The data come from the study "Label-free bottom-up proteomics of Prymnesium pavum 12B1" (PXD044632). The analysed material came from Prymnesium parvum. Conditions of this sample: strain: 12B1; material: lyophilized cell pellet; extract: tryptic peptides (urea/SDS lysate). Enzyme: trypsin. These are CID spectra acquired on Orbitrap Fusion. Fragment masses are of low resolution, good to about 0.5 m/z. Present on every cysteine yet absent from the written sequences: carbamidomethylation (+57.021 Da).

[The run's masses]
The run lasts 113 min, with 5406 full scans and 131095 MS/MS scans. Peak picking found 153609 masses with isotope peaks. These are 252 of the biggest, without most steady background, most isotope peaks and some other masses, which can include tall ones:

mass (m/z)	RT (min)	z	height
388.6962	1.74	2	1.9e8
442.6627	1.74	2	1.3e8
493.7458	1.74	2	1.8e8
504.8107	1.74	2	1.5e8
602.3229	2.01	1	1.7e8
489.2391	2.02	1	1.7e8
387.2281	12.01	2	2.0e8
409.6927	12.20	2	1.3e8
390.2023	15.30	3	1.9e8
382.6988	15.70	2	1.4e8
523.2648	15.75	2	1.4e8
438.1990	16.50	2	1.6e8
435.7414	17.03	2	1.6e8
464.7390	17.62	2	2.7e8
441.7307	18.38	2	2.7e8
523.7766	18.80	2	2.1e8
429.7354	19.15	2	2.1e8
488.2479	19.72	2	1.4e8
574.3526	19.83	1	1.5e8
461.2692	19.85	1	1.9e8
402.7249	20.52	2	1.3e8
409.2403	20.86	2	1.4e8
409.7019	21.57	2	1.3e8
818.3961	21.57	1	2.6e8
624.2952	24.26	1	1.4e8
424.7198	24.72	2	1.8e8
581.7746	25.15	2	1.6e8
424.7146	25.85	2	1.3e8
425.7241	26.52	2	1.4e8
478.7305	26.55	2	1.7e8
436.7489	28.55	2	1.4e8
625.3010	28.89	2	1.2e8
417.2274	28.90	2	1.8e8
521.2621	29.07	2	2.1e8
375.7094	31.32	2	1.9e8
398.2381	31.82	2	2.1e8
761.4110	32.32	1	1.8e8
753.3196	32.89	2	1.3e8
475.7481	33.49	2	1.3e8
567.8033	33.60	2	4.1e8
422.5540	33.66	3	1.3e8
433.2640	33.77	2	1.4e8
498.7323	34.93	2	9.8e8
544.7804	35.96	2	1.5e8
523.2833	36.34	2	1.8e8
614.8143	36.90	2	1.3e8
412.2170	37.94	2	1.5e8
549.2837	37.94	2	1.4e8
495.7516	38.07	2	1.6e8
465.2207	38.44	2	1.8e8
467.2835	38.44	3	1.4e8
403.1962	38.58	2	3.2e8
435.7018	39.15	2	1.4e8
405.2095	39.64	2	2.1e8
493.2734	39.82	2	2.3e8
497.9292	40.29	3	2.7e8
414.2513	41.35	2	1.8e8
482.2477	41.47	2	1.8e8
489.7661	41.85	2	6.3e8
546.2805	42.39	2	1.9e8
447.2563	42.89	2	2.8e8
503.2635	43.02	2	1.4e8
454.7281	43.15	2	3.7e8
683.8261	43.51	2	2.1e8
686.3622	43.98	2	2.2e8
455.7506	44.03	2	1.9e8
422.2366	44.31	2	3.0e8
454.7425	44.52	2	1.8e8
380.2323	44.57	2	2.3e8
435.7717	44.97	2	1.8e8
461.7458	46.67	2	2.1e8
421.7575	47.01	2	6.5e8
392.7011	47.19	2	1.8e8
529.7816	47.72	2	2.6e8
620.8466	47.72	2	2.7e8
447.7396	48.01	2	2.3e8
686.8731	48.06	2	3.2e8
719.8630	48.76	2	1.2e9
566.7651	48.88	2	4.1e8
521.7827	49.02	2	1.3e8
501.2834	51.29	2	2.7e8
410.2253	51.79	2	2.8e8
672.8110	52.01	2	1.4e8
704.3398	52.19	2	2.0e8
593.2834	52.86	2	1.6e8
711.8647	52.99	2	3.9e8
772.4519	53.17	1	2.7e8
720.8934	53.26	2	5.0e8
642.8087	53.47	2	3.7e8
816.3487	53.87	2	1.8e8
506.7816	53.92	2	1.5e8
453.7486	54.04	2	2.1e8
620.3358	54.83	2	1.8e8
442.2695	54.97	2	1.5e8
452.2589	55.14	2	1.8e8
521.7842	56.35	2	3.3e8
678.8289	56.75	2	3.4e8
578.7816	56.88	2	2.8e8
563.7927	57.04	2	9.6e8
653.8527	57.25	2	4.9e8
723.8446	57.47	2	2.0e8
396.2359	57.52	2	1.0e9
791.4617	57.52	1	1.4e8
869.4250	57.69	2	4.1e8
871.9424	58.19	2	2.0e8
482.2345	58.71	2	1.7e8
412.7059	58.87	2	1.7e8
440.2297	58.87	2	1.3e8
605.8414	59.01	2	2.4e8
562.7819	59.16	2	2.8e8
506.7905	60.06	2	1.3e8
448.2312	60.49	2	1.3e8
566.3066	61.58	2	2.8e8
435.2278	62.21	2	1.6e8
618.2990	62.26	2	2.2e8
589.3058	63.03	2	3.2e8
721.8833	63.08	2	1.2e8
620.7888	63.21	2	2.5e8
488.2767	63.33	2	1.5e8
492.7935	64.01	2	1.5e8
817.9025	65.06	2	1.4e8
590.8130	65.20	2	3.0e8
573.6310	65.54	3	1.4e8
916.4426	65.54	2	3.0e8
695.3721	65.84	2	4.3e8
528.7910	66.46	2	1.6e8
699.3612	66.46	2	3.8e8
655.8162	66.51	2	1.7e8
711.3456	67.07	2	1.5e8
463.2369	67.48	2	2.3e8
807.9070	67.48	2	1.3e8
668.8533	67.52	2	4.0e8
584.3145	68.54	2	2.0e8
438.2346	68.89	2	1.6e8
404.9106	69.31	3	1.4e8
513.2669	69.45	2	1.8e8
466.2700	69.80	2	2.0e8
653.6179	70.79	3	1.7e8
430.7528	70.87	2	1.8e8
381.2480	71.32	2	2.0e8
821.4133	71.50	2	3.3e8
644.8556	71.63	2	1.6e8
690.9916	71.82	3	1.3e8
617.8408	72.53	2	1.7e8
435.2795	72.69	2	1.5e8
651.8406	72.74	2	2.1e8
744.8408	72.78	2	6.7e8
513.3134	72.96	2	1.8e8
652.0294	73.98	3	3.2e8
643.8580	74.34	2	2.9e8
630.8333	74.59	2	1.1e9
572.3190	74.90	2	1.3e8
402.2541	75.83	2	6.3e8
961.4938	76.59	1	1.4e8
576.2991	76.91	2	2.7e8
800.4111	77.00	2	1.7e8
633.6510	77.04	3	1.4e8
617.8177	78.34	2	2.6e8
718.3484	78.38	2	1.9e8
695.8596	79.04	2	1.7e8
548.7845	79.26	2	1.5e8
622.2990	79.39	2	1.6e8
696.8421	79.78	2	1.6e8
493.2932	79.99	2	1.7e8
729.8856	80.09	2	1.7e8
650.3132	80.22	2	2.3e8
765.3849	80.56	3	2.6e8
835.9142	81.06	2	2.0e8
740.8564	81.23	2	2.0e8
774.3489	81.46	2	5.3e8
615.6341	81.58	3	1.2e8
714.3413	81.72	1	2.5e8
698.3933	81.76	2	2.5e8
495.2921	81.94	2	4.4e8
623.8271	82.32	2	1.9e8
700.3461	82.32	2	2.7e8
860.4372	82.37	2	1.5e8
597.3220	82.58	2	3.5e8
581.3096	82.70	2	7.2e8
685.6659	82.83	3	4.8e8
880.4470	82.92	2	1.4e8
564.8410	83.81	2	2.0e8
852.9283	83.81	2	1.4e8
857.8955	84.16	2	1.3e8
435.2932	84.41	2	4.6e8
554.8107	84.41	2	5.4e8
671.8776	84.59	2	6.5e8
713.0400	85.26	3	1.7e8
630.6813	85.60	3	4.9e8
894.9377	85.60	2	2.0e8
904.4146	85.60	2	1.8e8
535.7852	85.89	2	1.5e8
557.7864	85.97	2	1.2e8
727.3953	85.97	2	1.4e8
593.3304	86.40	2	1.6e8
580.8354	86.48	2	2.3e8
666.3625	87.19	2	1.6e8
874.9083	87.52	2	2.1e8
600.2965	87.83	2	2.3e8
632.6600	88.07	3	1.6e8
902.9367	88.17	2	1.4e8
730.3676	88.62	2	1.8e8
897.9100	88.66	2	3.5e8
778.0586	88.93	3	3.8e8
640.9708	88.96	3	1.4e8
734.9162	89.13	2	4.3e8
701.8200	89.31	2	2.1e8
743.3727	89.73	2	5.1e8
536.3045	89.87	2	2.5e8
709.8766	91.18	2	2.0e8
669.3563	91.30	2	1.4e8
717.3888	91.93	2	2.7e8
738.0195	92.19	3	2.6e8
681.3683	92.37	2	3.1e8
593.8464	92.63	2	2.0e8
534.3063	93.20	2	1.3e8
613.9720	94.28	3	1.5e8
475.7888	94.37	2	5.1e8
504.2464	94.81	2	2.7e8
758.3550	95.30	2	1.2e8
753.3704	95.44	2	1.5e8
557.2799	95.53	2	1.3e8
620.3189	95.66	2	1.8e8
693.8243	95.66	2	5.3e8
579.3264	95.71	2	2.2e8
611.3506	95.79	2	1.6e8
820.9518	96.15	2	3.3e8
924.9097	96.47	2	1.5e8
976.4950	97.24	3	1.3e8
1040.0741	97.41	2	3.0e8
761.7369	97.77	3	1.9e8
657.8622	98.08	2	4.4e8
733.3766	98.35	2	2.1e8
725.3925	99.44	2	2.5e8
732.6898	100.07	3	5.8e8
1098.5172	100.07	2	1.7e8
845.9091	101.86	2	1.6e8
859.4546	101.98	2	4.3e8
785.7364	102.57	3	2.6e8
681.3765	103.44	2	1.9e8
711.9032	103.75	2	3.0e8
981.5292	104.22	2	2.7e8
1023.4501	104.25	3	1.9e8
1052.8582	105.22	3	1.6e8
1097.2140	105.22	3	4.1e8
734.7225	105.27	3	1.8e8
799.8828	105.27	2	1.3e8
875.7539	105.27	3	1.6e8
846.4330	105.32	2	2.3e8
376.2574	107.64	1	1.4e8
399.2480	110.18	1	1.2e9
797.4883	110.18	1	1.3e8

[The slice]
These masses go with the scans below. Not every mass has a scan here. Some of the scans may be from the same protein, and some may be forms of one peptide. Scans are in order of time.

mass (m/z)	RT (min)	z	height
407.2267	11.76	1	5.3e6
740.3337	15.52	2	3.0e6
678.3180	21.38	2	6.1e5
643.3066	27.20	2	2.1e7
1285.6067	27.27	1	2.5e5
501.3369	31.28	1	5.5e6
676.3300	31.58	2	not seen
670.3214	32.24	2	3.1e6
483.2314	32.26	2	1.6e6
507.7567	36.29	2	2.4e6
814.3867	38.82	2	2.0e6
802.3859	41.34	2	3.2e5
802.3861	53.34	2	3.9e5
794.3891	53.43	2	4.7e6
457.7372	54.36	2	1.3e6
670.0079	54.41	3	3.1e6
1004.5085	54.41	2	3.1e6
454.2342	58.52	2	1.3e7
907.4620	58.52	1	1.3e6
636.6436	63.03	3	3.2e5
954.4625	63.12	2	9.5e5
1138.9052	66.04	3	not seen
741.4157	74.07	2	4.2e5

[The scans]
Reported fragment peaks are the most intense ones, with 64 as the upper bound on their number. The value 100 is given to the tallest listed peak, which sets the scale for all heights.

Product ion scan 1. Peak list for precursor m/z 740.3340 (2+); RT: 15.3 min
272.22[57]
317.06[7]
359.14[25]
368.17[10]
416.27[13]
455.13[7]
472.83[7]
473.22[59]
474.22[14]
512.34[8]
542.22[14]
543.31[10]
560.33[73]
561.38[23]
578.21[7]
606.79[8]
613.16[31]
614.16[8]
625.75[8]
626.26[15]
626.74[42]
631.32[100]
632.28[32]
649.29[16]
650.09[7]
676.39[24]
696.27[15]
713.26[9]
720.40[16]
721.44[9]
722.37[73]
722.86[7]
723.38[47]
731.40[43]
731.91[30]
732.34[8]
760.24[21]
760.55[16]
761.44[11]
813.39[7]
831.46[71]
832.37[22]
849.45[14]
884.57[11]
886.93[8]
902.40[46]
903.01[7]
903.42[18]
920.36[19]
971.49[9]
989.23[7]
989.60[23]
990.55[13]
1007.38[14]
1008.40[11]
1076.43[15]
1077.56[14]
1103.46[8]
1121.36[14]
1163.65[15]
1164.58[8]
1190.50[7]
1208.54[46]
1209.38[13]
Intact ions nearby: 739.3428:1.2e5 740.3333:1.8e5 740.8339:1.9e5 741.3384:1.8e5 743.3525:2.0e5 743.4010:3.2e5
ID: ASASSSSAAEASGGSPR
Chance of being right: 99%
Peak identities: 272.22 y2 | 359.14 y3 | 416.27 y4 | 473.22 y5 | 560.33 y6 | 631.32 y7 | 760.24 y8 | 831.46 y9 | 902.40 y10 | 989.60 y11 | 1076.43 y12 | 1163.65 y13 | 625.75 y14^2 | 317.06 b4 | 578.21 b7 | 649.29 b8 | 720.40 b9 | 849.45 b10 | 920.36 b11 | 1007.38 b12 | 1121.36 b14 | 1208.54 b15 | 455.13 y5-H2O | 542.22 y6-H2O | 813.39 y9-H2O | 971.49 y11-H2O | 1103.46 b14-H2O | 1190.50 b15-H2O | 731.40 prec-H2O^2 | 474.22 y5 isotope | 561.38 y6 isotope | 632.28 y7 isotope | 650.09 b8 isotope | 721.44 b9 isotope | 832.37 y9 isotope | 990.55 y11 isotope | 1164.58 y13 isotope | 1209.38 b15 isotope

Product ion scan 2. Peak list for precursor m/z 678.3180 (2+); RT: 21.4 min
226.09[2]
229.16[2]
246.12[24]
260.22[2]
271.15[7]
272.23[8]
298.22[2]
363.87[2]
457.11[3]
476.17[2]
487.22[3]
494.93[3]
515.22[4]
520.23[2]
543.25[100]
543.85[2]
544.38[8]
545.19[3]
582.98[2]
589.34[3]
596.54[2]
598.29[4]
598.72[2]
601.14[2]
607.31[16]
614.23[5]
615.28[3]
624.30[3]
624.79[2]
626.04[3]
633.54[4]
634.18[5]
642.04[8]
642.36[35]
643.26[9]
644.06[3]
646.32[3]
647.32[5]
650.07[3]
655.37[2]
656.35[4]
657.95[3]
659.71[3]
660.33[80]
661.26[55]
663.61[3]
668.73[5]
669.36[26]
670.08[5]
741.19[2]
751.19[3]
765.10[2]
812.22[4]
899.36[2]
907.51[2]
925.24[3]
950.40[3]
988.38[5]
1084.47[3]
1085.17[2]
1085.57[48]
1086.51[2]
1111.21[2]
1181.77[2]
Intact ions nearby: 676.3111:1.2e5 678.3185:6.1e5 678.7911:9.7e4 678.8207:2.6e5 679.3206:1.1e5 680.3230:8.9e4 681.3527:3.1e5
ID: AAQPPM(ox)EASGGAPR
Chance of being right: 99%
Peak identities: 272.23 y2 | 457.11 y5 | 988.38 y10 | 494.93 y10^2 | 1085.57 y11 | 543.25 y11^2 | 607.31 y12^2 | 271.15 b3 | 899.36 b9 | 1084.47 b12 | 669.36 prec-H2O^2 | 1086.51 y11 isotope

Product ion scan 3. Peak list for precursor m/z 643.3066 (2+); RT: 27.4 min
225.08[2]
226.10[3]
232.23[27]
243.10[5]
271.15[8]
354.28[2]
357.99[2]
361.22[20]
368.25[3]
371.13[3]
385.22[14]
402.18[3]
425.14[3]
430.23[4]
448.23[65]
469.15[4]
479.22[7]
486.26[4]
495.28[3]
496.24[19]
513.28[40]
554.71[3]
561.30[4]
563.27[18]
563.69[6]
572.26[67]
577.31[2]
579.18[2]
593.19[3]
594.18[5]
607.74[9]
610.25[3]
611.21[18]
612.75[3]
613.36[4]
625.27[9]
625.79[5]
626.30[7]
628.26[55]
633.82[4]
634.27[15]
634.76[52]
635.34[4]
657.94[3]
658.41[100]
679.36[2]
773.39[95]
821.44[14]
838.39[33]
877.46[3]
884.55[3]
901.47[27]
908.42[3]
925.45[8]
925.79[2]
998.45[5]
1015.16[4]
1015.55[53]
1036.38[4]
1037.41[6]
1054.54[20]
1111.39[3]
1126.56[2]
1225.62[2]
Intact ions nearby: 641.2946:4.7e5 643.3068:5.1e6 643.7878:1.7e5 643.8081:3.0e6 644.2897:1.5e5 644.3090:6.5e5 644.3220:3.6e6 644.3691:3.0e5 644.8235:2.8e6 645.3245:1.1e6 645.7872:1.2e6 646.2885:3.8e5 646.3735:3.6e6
ID: AAQNQDPISEGR
Chance of being right: 99%
Peak identities: 232.23 y2 | 361.22 y3 | 448.23 y4 | 561.30 y5 | 658.41 y6 | 773.39 y7 | 901.47 y8 | 1015.55 y9 | 572.26 y10^2 | 607.74 y11^2 | 271.15 b3 | 385.22 b4 | 513.28 b5 | 628.26 b6 | 838.39 b8 | 925.45 b9 | 1054.54 b10 | 1111.39 b11 | 430.23 y4-H2O | 998.45 y9-NH3 | 1126.56 y10-NH3 | 563.27 y10-H2O^2 | 368.25 b4-NH3 | 495.28 b5-H2O | 496.24 b5-NH3 | 610.25 b6-H2O | 611.21 b6-NH3 | 821.44 b8-NH3 | 908.42 b9-NH3 | 1037.41 b10-NH3 | 243.10 a3 | 634.76 prec-H2O^2

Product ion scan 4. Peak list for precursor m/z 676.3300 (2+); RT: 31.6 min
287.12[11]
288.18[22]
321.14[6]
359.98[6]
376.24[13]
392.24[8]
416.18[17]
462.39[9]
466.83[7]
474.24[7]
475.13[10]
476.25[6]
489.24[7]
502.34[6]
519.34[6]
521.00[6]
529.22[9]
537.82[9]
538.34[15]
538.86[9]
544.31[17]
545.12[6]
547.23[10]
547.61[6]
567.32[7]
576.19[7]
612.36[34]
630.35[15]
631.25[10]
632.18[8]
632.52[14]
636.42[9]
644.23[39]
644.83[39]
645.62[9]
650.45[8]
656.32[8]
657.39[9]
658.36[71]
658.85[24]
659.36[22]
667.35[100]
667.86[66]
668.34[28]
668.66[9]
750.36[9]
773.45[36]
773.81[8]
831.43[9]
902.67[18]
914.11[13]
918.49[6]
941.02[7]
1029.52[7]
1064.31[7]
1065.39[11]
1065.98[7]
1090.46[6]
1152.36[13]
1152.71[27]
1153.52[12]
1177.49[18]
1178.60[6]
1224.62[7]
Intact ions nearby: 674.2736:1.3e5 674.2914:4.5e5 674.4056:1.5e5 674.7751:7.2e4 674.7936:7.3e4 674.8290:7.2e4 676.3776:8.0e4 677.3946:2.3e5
ID: AQSYETQQQLR
Chance of being right: 99%
Peak identities: 288.18 y2 | 416.18 y3 | 544.31 y4 | 773.45 y6 | 902.67 y7 | 1065.39 y8 | 1152.71 y9 | 287.12 b3 | 1064.31 b9 | 1177.49 b10 | 918.49 b8-H2O | 667.35 prec-H2O^2 | 545.12 y4 isotope | 1153.52 y9 isotope | 1178.60 b10 isotope

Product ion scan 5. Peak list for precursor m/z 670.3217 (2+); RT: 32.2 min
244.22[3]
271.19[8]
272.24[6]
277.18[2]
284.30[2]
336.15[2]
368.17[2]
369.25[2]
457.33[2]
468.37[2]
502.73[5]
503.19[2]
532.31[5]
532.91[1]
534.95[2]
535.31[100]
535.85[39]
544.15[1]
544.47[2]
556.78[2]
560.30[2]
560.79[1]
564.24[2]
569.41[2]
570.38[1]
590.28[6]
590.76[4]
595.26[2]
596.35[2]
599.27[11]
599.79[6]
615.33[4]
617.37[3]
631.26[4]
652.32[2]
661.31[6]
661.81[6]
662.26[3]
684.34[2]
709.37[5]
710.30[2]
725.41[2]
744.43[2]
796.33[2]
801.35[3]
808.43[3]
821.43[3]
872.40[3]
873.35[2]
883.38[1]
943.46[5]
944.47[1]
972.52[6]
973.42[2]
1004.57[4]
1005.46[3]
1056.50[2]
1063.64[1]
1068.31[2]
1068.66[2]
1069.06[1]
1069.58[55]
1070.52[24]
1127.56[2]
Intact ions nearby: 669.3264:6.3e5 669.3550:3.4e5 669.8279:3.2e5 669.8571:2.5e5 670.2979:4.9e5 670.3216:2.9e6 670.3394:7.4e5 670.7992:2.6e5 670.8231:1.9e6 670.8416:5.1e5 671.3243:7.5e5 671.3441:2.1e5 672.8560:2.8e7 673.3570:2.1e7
Against scan 2, this peptide measures about 15.99 Da lighter. Shared peaks include scan 2's b3, y2 and y5. Moved by the same mass, divided by the ion's charge: that scan's y10 to 972.52, y11 to 1069.58, y11^2 to 535.31, y12^2 to 599.27.
ID: AAQPPMEASGGAPR
Chance of being right: 99%
Peak identities: 272.24 y2 | 457.33 y5 | 615.33 y7 | 744.43 y8 | 972.52 y10 | 1069.58 y11 | 535.31 y11^2 | 599.27 y12^2 | 271.19 b3 | 725.41 b7 | 973.42 y10 isotope | 1070.52 y11 isotope

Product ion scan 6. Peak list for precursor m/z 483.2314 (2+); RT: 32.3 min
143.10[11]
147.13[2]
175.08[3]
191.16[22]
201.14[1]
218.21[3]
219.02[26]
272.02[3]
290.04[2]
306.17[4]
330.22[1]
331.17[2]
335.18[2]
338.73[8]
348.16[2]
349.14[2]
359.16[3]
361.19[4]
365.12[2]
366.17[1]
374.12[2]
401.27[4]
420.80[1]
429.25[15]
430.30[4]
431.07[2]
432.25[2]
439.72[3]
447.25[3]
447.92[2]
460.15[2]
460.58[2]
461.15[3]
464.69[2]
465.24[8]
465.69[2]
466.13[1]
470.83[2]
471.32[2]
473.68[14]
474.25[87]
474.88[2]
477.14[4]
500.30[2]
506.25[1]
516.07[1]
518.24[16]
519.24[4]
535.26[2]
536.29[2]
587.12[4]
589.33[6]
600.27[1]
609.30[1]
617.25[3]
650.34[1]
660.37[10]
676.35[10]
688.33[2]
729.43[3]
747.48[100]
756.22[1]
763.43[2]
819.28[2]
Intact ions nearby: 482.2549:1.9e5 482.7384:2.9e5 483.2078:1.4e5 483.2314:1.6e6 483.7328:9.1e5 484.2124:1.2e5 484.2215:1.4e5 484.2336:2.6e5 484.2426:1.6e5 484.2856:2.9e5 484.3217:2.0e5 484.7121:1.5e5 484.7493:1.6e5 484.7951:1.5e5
ID: SMSAEEIAK
Chance of being right: 99%
Peak identities: 218.21 y2 | 331.17 y3 | 589.33 y5 | 660.37 y6 | 747.48 y7 | 439.72 y8^2 | 219.02 b2 | 306.17 b3 | 729.43 y7-H2O | 359.16 b4-H2O | 617.25 b6-H2O | 191.16 a2 | 474.25 prec-H2O^2

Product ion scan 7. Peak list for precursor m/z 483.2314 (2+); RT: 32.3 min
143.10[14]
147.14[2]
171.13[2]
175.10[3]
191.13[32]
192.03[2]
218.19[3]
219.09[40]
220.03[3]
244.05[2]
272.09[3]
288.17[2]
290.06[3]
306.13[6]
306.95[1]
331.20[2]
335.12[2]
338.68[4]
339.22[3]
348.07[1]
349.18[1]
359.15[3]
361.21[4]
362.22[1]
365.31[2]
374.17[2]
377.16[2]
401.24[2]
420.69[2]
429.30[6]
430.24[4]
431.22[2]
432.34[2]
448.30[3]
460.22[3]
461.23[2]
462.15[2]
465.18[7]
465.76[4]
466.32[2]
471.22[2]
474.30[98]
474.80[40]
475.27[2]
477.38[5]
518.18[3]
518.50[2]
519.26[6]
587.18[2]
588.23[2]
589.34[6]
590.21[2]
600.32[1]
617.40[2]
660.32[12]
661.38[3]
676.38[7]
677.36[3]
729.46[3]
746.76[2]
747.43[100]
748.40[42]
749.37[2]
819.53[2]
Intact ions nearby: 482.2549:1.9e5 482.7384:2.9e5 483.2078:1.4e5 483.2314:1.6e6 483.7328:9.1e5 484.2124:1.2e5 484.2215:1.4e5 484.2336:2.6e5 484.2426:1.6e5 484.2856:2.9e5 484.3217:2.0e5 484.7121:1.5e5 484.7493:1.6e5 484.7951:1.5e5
Same precursor as scan 6 and at about the same time. Recurring here: scan 6's b2, b3, y2, y5, y6 and y7.
ID: SMSAEEIAK
Chance of being right: 99%
Peak identities: 218.19 y2 | 460.22 y4 | 589.34 y5 | 660.32 y6 | 747.43 y7 | 374.17 y7^2 | 219.09 b2 | 306.13 b3 | 729.46 y7-H2O | 359.15 b4-H2O | 191.13 a2 | 474.30 prec-H2O^2 | 590.21 y5 isotope | 661.38 y6 isotope

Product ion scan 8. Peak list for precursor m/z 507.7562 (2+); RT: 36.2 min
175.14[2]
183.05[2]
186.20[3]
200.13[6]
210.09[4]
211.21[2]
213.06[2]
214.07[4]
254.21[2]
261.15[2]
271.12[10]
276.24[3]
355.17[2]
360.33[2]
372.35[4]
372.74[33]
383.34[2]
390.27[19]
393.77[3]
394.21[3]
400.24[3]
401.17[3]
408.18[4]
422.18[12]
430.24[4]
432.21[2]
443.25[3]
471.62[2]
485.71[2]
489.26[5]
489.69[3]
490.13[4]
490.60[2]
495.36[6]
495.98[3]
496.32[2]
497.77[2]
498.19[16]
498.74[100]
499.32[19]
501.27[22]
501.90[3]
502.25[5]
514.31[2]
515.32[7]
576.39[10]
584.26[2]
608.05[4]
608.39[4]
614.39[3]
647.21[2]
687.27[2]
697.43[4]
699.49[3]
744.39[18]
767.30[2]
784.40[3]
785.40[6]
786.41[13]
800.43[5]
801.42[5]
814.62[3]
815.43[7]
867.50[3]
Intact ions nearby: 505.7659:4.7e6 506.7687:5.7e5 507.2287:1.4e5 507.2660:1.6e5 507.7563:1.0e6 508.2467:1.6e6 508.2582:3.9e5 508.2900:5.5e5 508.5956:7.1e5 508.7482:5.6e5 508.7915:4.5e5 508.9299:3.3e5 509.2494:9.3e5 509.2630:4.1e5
ID: QAAPAWNTR
Chance of being right: 99%
Peak identities: 175.14 y1 | 276.24 y2 | 390.27 y3 | 576.39 y4 | 744.39 y6 | 372.74 y6^2 | 815.43 y7 | 200.13 b2 | 271.12 b3 | 183.05 b2-NH3 | 254.21 b3-NH3 | 422.18 b5-NH3 | 608.39 b6-NH3 | 498.74 prec-H2O^2

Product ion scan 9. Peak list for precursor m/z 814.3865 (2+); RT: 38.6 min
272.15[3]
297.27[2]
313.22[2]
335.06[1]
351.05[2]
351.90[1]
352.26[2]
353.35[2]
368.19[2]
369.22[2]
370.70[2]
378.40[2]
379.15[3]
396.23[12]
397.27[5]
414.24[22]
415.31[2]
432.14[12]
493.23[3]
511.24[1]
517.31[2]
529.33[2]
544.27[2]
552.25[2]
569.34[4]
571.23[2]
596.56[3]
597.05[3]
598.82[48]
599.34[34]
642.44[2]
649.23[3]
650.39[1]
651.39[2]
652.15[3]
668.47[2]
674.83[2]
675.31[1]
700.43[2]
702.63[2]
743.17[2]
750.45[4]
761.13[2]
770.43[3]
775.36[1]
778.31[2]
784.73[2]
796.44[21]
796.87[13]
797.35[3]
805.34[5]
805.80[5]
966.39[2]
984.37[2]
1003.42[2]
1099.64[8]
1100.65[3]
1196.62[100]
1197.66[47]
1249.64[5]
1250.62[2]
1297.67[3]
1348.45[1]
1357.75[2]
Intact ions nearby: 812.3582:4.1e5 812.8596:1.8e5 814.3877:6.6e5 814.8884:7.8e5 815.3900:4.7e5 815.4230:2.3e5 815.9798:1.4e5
ID: AATSTPPPMETSGGAPR
Chance of being right: 90%
Peak identities: 272.15 y2 | 1099.64 y11 | 1196.62 y12 | 598.82 y12^2 | 1297.67 y13 | 432.14 b5 | 313.22 b4-H2O | 414.24 b5-H2O | 805.34 prec-H2O^2 | 415.31 b5-H2O isotope | 1100.65 y11 isotope | 1197.66 y12 isotope

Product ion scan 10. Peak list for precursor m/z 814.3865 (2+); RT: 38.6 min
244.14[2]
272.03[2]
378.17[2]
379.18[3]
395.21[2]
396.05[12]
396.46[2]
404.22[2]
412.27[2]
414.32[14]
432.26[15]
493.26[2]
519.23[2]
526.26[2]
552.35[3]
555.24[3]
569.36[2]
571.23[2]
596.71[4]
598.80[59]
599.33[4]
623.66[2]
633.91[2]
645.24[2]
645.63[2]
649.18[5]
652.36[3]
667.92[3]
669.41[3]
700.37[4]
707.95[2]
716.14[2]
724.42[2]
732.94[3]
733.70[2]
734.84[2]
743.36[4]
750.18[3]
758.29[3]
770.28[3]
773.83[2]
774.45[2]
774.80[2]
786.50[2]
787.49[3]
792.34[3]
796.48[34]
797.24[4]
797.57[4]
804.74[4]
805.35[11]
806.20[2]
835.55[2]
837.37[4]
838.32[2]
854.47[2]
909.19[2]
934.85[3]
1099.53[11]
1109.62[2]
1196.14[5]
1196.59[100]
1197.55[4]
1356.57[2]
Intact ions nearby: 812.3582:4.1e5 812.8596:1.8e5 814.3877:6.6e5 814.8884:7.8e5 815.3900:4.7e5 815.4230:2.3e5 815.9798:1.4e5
The same precursor as scan 9 and at about the same time. Recurring here: that scan's b5, y11, y12 and y12^2.
ID: AATSTPPPMETSGGAPR
Chance of being right: 99%
Peak identities: 1099.53 y11 | 1196.59 y12 | 598.80 y12^2 | 743.36 y15^2 | 432.26 b5 | 1356.57 b15 | 526.26 y6-H2O | 414.32 b5-H2O | 404.22 a5 | 805.35 prec-H2O^2 | 1197.55 y12 isotope

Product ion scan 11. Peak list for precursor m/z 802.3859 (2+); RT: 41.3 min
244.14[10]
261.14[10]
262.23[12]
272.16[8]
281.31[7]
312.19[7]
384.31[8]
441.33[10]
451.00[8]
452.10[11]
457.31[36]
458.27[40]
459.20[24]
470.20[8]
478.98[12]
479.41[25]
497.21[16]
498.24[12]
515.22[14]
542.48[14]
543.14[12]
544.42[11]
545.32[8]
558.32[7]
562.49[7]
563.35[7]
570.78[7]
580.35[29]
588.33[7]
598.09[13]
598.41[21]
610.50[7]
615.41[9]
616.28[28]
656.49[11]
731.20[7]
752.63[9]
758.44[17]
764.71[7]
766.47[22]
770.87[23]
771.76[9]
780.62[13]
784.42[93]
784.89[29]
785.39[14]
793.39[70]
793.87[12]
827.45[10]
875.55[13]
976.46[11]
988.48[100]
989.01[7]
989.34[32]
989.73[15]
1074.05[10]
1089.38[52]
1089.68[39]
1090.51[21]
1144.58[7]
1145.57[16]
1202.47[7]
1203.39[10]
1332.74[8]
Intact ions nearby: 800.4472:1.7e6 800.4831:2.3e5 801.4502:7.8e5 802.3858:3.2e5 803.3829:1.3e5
ID: AAASTLTPM(ox)EASGGAPR
Chance of being right: 99%
Peak identities: 272.16 y2 | 457.31 y5 | 544.42 y6 | 615.41 y7 | 988.48 y10 | 1089.38 y11 | 1202.47 y12 | 731.20 y15^2 | 515.22 b6 | 616.28 b7 | 1332.74 b15 | 384.31 b5-H2O | 497.21 b6-H2O | 598.41 b7-H2O | 588.33 a7 | 793.39 prec-H2O^2

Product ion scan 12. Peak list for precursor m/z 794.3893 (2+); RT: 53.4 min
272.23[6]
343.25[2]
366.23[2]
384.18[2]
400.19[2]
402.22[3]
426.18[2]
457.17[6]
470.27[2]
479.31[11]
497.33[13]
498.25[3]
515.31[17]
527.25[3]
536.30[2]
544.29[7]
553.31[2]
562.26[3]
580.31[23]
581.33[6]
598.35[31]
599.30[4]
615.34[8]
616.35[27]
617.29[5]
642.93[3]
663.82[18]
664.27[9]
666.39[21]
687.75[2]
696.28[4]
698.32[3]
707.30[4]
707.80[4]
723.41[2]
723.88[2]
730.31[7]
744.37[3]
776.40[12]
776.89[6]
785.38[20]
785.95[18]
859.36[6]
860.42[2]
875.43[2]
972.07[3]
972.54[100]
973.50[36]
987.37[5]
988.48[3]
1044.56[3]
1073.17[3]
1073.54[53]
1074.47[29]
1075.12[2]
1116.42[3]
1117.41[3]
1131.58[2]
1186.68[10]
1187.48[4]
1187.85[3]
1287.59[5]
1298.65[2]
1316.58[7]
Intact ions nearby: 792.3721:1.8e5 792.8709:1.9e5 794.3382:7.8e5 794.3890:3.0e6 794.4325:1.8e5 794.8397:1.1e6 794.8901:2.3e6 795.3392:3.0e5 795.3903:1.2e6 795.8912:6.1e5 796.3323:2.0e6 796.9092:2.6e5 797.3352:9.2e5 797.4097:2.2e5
Relative to scan 11, this peptide measures about 15.99 Da lighter. The peaks in common include that scan's b6, b7, y2, y5, y6 and y7. Moved by the same mass, divided by the ion's charge: scan 11's b15 to 1316.58, y10 to 972.54, y11 to 1073.54, y12 to 1186.68, y15^2 to 723.41.
ID: AAASTLTPMEASGGAPR
Chance of being right: 99%
Peak identities: 272.23 y2 | 343.25 y3 | 400.19 y4 | 457.17 y5 | 544.29 y6 | 615.34 y7 | 744.37 y8 | 875.43 y9 | 972.54 y10 | 1073.54 y11 | 1186.68 y12 | 1287.59 y13 | 723.41 y15^2 | 402.22 b5 | 515.31 b6 | 616.35 b7 | 1044.56 b11 | 1131.58 b12 | 1316.58 b15 | 527.25 y6-NH3 | 384.18 b5-H2O | 497.33 b6-H2O | 598.35 b7-H2O | 1298.65 b15-H2O | 785.38 prec-H2O^2 | 617.29 b7 isotope | 1074.47 y11 isotope | 1187.48 y12 isotope

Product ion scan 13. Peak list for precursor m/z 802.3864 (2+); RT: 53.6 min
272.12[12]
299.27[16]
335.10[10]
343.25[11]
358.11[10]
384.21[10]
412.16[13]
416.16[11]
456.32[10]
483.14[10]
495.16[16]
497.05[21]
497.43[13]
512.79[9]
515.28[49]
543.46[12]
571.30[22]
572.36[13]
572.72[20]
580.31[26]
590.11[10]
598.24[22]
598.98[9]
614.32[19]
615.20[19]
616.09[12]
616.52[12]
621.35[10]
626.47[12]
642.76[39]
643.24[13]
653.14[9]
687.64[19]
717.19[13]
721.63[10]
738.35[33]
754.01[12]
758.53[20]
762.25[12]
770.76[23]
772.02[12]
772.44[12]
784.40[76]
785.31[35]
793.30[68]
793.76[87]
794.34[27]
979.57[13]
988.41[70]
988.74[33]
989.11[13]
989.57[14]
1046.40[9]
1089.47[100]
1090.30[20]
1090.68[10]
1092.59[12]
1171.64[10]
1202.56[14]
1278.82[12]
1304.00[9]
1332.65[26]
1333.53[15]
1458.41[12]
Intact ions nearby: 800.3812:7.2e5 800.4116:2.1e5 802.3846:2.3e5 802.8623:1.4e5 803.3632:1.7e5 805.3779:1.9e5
Same precursor as scan 11, but 12 min later. The peaks in common include scan 11's b6, b15, y2, y10, y11 and y12.
ID: AAASTLTPM(ox)EASGGAPR
Chance of being right: 90%
Peak identities: 272.12 y2 | 343.25 y3 | 988.41 y10 | 1089.47 y11 | 1202.56 y12 | 515.28 b6 | 1332.65 b15 | 384.21 b5-H2O | 598.24 y7-NH3 or b7-H2O | 793.76 prec-H2O^2 | 1090.30 y11 isotope | 1333.53 b15 isotope

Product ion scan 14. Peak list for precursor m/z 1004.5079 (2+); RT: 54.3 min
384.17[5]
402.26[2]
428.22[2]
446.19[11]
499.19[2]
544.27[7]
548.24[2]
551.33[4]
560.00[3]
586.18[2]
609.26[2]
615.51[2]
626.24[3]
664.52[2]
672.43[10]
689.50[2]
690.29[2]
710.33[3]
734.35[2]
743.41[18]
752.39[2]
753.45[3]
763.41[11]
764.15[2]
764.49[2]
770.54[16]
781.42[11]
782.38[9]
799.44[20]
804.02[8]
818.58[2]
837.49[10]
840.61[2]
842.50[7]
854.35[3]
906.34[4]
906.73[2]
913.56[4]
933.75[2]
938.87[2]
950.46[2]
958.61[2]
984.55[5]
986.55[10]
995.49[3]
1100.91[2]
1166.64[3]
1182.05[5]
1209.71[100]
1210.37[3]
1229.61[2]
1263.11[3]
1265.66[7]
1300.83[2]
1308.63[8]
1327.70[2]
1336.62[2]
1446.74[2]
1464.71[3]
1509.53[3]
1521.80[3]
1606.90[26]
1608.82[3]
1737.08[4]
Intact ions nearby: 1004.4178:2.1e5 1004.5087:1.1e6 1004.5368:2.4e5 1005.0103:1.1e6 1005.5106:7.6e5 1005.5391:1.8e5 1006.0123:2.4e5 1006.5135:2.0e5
ID: AAASTPSNVPQAAVAGAGSGAPR
Chance of being right: 99%
Peak identities: 544.27 y6 | 672.43 y8 | 743.41 y9 | 842.50 y10 | 913.56 y11 | 984.55 y12 | 1209.71 y14 | 1606.90 y18 | 804.02 y18^2 | 402.26 b5 | 799.44 b9 | 1166.64 b13 | 1265.66 b14 | 1336.62 b15 | 1464.71 b17 | 1521.80 b18 | 1608.82 b19 | 384.17 b5-H2O | 781.42 b9-H2O | 1446.74 b17-H2O | 995.49 prec-H2O^2

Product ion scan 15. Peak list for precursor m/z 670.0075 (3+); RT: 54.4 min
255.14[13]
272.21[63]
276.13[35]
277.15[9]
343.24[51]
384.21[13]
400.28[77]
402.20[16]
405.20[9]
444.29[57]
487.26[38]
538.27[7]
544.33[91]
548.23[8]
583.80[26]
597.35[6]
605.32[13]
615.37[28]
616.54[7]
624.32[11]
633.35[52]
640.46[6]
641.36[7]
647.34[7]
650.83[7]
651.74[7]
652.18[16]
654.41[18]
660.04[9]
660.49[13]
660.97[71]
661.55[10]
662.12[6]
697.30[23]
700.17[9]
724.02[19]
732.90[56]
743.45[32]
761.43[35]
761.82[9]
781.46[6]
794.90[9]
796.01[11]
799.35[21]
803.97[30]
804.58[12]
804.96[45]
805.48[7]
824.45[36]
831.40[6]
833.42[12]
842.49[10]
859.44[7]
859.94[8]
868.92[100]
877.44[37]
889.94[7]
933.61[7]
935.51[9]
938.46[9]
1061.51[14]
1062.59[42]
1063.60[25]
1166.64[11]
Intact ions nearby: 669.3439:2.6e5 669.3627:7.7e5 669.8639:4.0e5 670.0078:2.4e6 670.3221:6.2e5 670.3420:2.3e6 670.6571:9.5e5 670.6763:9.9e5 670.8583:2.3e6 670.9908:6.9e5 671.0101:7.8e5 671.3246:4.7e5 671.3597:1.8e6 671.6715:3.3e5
The same neutral mass as scan 14, in a different charge state and at about the same time. Shared peaks include that scan's b5, b9, b13, y6, y9, y10 and y18^2.
ID: AAASTPSNVPQAAVAGAGSGAPR
Chance of being right: 99%
Peak identities: 272.21 y2 | 343.24 y3 | 400.28 y4 | 487.26 y5 | 544.33 y6 | 615.37 y7 | 743.45 y9 | 842.49 y10 | 605.32 y14^2 | 803.97 y18^2 | 933.61 y21^2 | 402.20 b5 | 799.35 b9 | 1166.64 b13 | 583.80 b13^2 | 633.35 b14^2 | 697.30 b16^2 | 732.90 b17^2 | 761.43 b18^2 | 804.96 b19^2 | 833.42 b20^2 | 868.92 b21^2 | 255.14 y2-NH3 | 597.35 y7-H2O | 654.41 y8-H2O | 794.90 y18-H2O^2 | 384.21 b5-H2O | 781.46 b9-H2O | 624.32 b14-H2O^2 | 660.04 b15-H2O^2 | 724.02 b17-H2O^2 | 796.01 b19-H2O^2 | 859.94 b21-H2O^2 | 824.45 b20-H2O^2 or y10-H2O | 616.54 y7 isotope

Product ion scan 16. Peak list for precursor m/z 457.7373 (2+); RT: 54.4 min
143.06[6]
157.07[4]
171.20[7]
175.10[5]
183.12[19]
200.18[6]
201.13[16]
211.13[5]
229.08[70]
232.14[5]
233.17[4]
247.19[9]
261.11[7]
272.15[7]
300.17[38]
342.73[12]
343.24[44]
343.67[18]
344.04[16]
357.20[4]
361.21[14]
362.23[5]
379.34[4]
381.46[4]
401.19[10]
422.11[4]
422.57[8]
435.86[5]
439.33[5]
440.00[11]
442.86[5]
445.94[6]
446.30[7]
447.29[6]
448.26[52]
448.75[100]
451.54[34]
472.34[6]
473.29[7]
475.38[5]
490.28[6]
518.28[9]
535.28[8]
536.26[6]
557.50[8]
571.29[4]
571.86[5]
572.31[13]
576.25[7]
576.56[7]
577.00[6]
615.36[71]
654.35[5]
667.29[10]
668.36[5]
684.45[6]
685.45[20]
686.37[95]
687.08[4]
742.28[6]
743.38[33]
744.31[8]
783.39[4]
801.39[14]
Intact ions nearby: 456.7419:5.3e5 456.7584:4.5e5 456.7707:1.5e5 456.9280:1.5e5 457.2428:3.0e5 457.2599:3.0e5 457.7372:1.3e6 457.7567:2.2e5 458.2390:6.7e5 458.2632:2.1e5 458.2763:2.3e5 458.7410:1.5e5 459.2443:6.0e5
ID: LDAPAWGGK
Chance of being right: 99%
Peak identities: 261.11 y3 | 518.28 y5 | 615.36 y6 | 686.37 y7 | 343.67 y7^2 | 801.39 y8 | 401.19 y8^2 | 229.08 b2 | 300.17 b3 | 654.35 b6 | 783.39 y8-H2O | 211.13 b2-H2O | 201.13 a2 | 272.15 a3 | 448.75 prec-H2O^2

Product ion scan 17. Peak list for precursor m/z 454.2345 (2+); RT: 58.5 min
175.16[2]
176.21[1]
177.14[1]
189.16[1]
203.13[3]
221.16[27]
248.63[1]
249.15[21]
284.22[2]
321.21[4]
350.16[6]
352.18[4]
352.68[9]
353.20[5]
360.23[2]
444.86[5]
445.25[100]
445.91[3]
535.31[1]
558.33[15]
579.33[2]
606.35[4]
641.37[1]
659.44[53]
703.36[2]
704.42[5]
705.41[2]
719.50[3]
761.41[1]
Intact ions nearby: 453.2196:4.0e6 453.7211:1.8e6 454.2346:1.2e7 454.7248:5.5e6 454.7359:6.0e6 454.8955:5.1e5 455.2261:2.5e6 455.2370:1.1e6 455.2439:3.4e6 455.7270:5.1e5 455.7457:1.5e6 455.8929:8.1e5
ID: TFTPQWK
Chance of being right: 90%
Peak identities: 558.33 y4 | 659.44 y5 | 249.15 b2 | 350.16 b3 | 761.41 b6 | 641.37 y5-H2O | 321.21 y5-H2O^2 | 221.16 a2 | 445.25 prec-H2O^2

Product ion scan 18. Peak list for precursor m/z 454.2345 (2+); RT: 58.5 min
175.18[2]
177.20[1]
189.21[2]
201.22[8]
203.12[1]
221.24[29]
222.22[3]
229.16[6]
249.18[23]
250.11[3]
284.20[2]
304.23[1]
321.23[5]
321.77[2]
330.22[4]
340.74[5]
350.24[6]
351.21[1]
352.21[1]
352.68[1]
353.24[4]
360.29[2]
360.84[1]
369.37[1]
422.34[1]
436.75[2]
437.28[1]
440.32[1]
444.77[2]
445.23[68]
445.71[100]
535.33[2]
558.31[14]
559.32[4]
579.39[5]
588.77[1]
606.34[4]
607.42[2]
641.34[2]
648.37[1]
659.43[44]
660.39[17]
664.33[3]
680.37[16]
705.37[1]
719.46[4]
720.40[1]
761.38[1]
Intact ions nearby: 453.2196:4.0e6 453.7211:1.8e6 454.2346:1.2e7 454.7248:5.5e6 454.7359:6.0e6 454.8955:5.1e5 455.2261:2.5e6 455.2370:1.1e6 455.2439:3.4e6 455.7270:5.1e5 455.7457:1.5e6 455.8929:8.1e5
The same precursor as scan 17 and at about the same time. The peaks in common include that scan's b2, b3, y4 and y5.
ID: TFTPQWK
Chance of being right: 75%
Peak identities: 558.31 y4 | 659.43 y5 | 330.22 y5^2 | 249.18 b2 | 350.24 b3 | 221.24 a2 | 445.71 prec-H2O^2 | 351.21 b3 isotope | 559.32 y4 isotope | 660.39 y5 isotope

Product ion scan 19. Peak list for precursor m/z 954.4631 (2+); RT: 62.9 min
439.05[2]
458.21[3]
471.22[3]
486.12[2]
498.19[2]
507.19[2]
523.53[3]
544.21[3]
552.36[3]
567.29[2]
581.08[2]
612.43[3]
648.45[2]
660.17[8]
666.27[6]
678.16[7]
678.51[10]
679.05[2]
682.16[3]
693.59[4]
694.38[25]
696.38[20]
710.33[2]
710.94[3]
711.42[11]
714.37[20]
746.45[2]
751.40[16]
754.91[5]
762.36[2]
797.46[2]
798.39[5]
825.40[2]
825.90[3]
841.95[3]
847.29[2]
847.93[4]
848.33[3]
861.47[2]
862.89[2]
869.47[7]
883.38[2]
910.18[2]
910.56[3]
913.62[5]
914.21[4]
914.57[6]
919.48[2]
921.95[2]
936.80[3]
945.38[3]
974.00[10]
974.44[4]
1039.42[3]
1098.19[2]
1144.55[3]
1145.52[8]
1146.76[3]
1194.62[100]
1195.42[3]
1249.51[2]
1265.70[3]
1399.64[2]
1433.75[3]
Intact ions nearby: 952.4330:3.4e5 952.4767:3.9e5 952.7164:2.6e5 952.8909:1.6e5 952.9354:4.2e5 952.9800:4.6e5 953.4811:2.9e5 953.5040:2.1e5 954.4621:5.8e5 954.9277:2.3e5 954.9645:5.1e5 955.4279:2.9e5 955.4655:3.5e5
ID: AATSSGPAAPPMPEVSGGAPR
Chance of being right: 90%
Peak identities: 869.47 y9 | 1194.62 y12 | 714.37 b9 | 1039.42 b12 | 660.17 y14-H2O^2 | 696.38 b9-H2O | 1195.42 y12 isotope

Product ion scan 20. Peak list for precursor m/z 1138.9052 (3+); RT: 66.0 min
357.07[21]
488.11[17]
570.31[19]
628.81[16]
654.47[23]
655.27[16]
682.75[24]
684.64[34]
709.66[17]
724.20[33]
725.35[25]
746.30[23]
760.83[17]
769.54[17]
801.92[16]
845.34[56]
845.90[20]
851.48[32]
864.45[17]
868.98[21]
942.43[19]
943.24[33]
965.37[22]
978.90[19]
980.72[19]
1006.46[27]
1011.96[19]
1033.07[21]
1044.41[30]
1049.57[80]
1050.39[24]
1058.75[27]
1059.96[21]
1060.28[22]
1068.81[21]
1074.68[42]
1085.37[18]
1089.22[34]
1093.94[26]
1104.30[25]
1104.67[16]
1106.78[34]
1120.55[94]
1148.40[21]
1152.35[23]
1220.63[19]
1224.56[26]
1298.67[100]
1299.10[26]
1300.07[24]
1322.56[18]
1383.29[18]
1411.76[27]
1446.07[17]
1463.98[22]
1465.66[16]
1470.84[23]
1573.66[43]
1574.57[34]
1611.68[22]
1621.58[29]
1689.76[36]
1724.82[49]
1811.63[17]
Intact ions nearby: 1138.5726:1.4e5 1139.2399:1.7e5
ID: RTQAPVAPAASASVSAHSPETVPPPSTLTEEEAK picked at isotope +1
Chance of being right: 90%
Peak identities: 1104.30 y10 | 1298.67 y12 | 1724.82 y16 | 1811.63 y17 | 724.20 b7 | 654.47 b14^2 | 1465.66 b16 | 801.92 b17^2 | 1689.76 b18 | 845.34 b18^2 | 1058.75 b22^2 | 1106.78 b23^2 | 1049.57 b22-H2O^2 | 864.45 a9

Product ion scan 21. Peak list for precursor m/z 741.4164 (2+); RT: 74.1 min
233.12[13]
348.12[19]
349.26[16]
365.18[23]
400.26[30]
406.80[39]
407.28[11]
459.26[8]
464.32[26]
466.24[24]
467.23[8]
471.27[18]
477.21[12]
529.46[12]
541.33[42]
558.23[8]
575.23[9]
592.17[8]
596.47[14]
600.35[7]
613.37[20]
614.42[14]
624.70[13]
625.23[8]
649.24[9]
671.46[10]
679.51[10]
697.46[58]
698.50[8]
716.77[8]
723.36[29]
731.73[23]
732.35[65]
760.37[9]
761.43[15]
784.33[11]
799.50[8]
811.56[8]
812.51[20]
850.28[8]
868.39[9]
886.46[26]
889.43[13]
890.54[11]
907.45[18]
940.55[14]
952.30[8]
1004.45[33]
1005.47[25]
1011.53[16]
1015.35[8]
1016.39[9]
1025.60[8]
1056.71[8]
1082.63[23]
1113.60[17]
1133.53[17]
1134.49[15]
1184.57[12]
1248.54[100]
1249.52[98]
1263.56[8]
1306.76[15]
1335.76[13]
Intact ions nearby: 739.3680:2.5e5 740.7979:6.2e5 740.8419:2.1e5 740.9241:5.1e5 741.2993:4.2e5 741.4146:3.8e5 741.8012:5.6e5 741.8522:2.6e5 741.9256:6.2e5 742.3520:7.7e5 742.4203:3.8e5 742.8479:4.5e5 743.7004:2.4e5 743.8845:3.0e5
ID: ALLAGGLSQAEAPGVK
Chance of being right: 99%
Peak identities: 400.26 y4 | 471.27 y5 | 600.35 y6 | 671.46 y7 | 799.50 y8 | 886.46 y9 | 1056.71 y11 | 1113.60 y12 | 1184.57 y13 | 596.47 b7 | 811.56 b9 | 1011.53 b11 | 1082.63 b12 | 1335.76 b15 | 732.35 prec-H2O^2

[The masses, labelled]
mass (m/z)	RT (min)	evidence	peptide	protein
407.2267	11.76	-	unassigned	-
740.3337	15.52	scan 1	ASASSSSAAEASGGSPR	Uncharacterized protein (A0AB34IMR4)
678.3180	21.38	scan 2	AAQPPM(ox)EASGGAPR	Uncharacterized protein (A0AB34IMR4)
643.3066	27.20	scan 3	AAQNQDPISEGR	Transmembrane protein 242 (A0AB34IQ85)
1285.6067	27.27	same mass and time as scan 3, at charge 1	AAQNQDPISEGR	Transmembrane protein 242 (A0AB34IQ85)
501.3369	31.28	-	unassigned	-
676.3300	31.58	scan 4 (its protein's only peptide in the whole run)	AQSYETQQQLR	Centrosomal protein of 162 kDa (A0AB34JFF2) (rests on one peptide)
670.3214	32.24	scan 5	AAQPPMEASGGAPR	Uncharacterized protein (A0AB34IMR4)
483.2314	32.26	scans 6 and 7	SMSAEEIAK	Uncharacterized protein (A0AB34IMR4)
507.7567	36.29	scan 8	QAAPAWNTR	Uncharacterized protein (A0AB34IMR4)
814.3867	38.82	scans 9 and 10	AATSTPPPMETSGGAPR	Uncharacterized protein (A0AB34IMR4)
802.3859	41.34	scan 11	AAASTLTPM(ox)EASGGAPR	Uncharacterized protein (A0AB34IMR4)
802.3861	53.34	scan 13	AAASTLTPM(ox)EASGGAPR	Uncharacterized protein (A0AB34IMR4)
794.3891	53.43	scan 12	AAASTLTPMEASGGAPR	Uncharacterized protein (A0AB34IMR4)
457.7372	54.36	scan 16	LDAPAWGGK	Uncharacterized protein (A0AB34IMR4)
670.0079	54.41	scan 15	AAASTPSNVPQAAVAGAGSGAPR	Uncharacterized protein (A0AB34IMR4)
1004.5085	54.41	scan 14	AAASTPSNVPQAAVAGAGSGAPR	Uncharacterized protein (A0AB34IMR4)
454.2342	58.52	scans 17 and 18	TFTPQWK	Transmembrane protein 242 (A0AB34IQ85)
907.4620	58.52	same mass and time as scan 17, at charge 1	TFTPQWK	Transmembrane protein 242 (A0AB34IQ85)
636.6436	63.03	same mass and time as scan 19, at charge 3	AATSSGPAAPPMPEVSGGAPR	Uncharacterized protein (A0AB34IMR4)
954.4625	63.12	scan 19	AATSSGPAAPPMPEVSGGAPR	Uncharacterized protein (A0AB34IMR4)
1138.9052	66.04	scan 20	RTQAPVAPAASASVSAHSPETVPPPSTLTEEEAK picked at isotope +1	Uncharacterized protein (A0AB34IMR4)
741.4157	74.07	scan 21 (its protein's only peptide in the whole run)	ALLAGGLSQAEAPGVK	SET domain-containing protein (A0AB34IN77) (rests on one peptide)

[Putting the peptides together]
- Scans 1, 2, 5, 6, 7, 8, 9, 10, 11, 12, 13, 14, 15, 16, 19 and 20: 10 peptides of Uncharacterized protein (AB1Y20_012930, A0AB34IMR4). These scans cover residues 59-92, 151-171, 194-210, 233-246, 269-285, 308-324, 429-437, 478-500, 727-735 and 909-917 of its 976 residues.
- Scans 3 and 17: 2 peptides of Transmembrane protein 242 (AB1Y20_011342, A0AB34IQ85). These scans cover residues 42-48 and 56-67 of its 67 residues. Scan 18 may belong here too.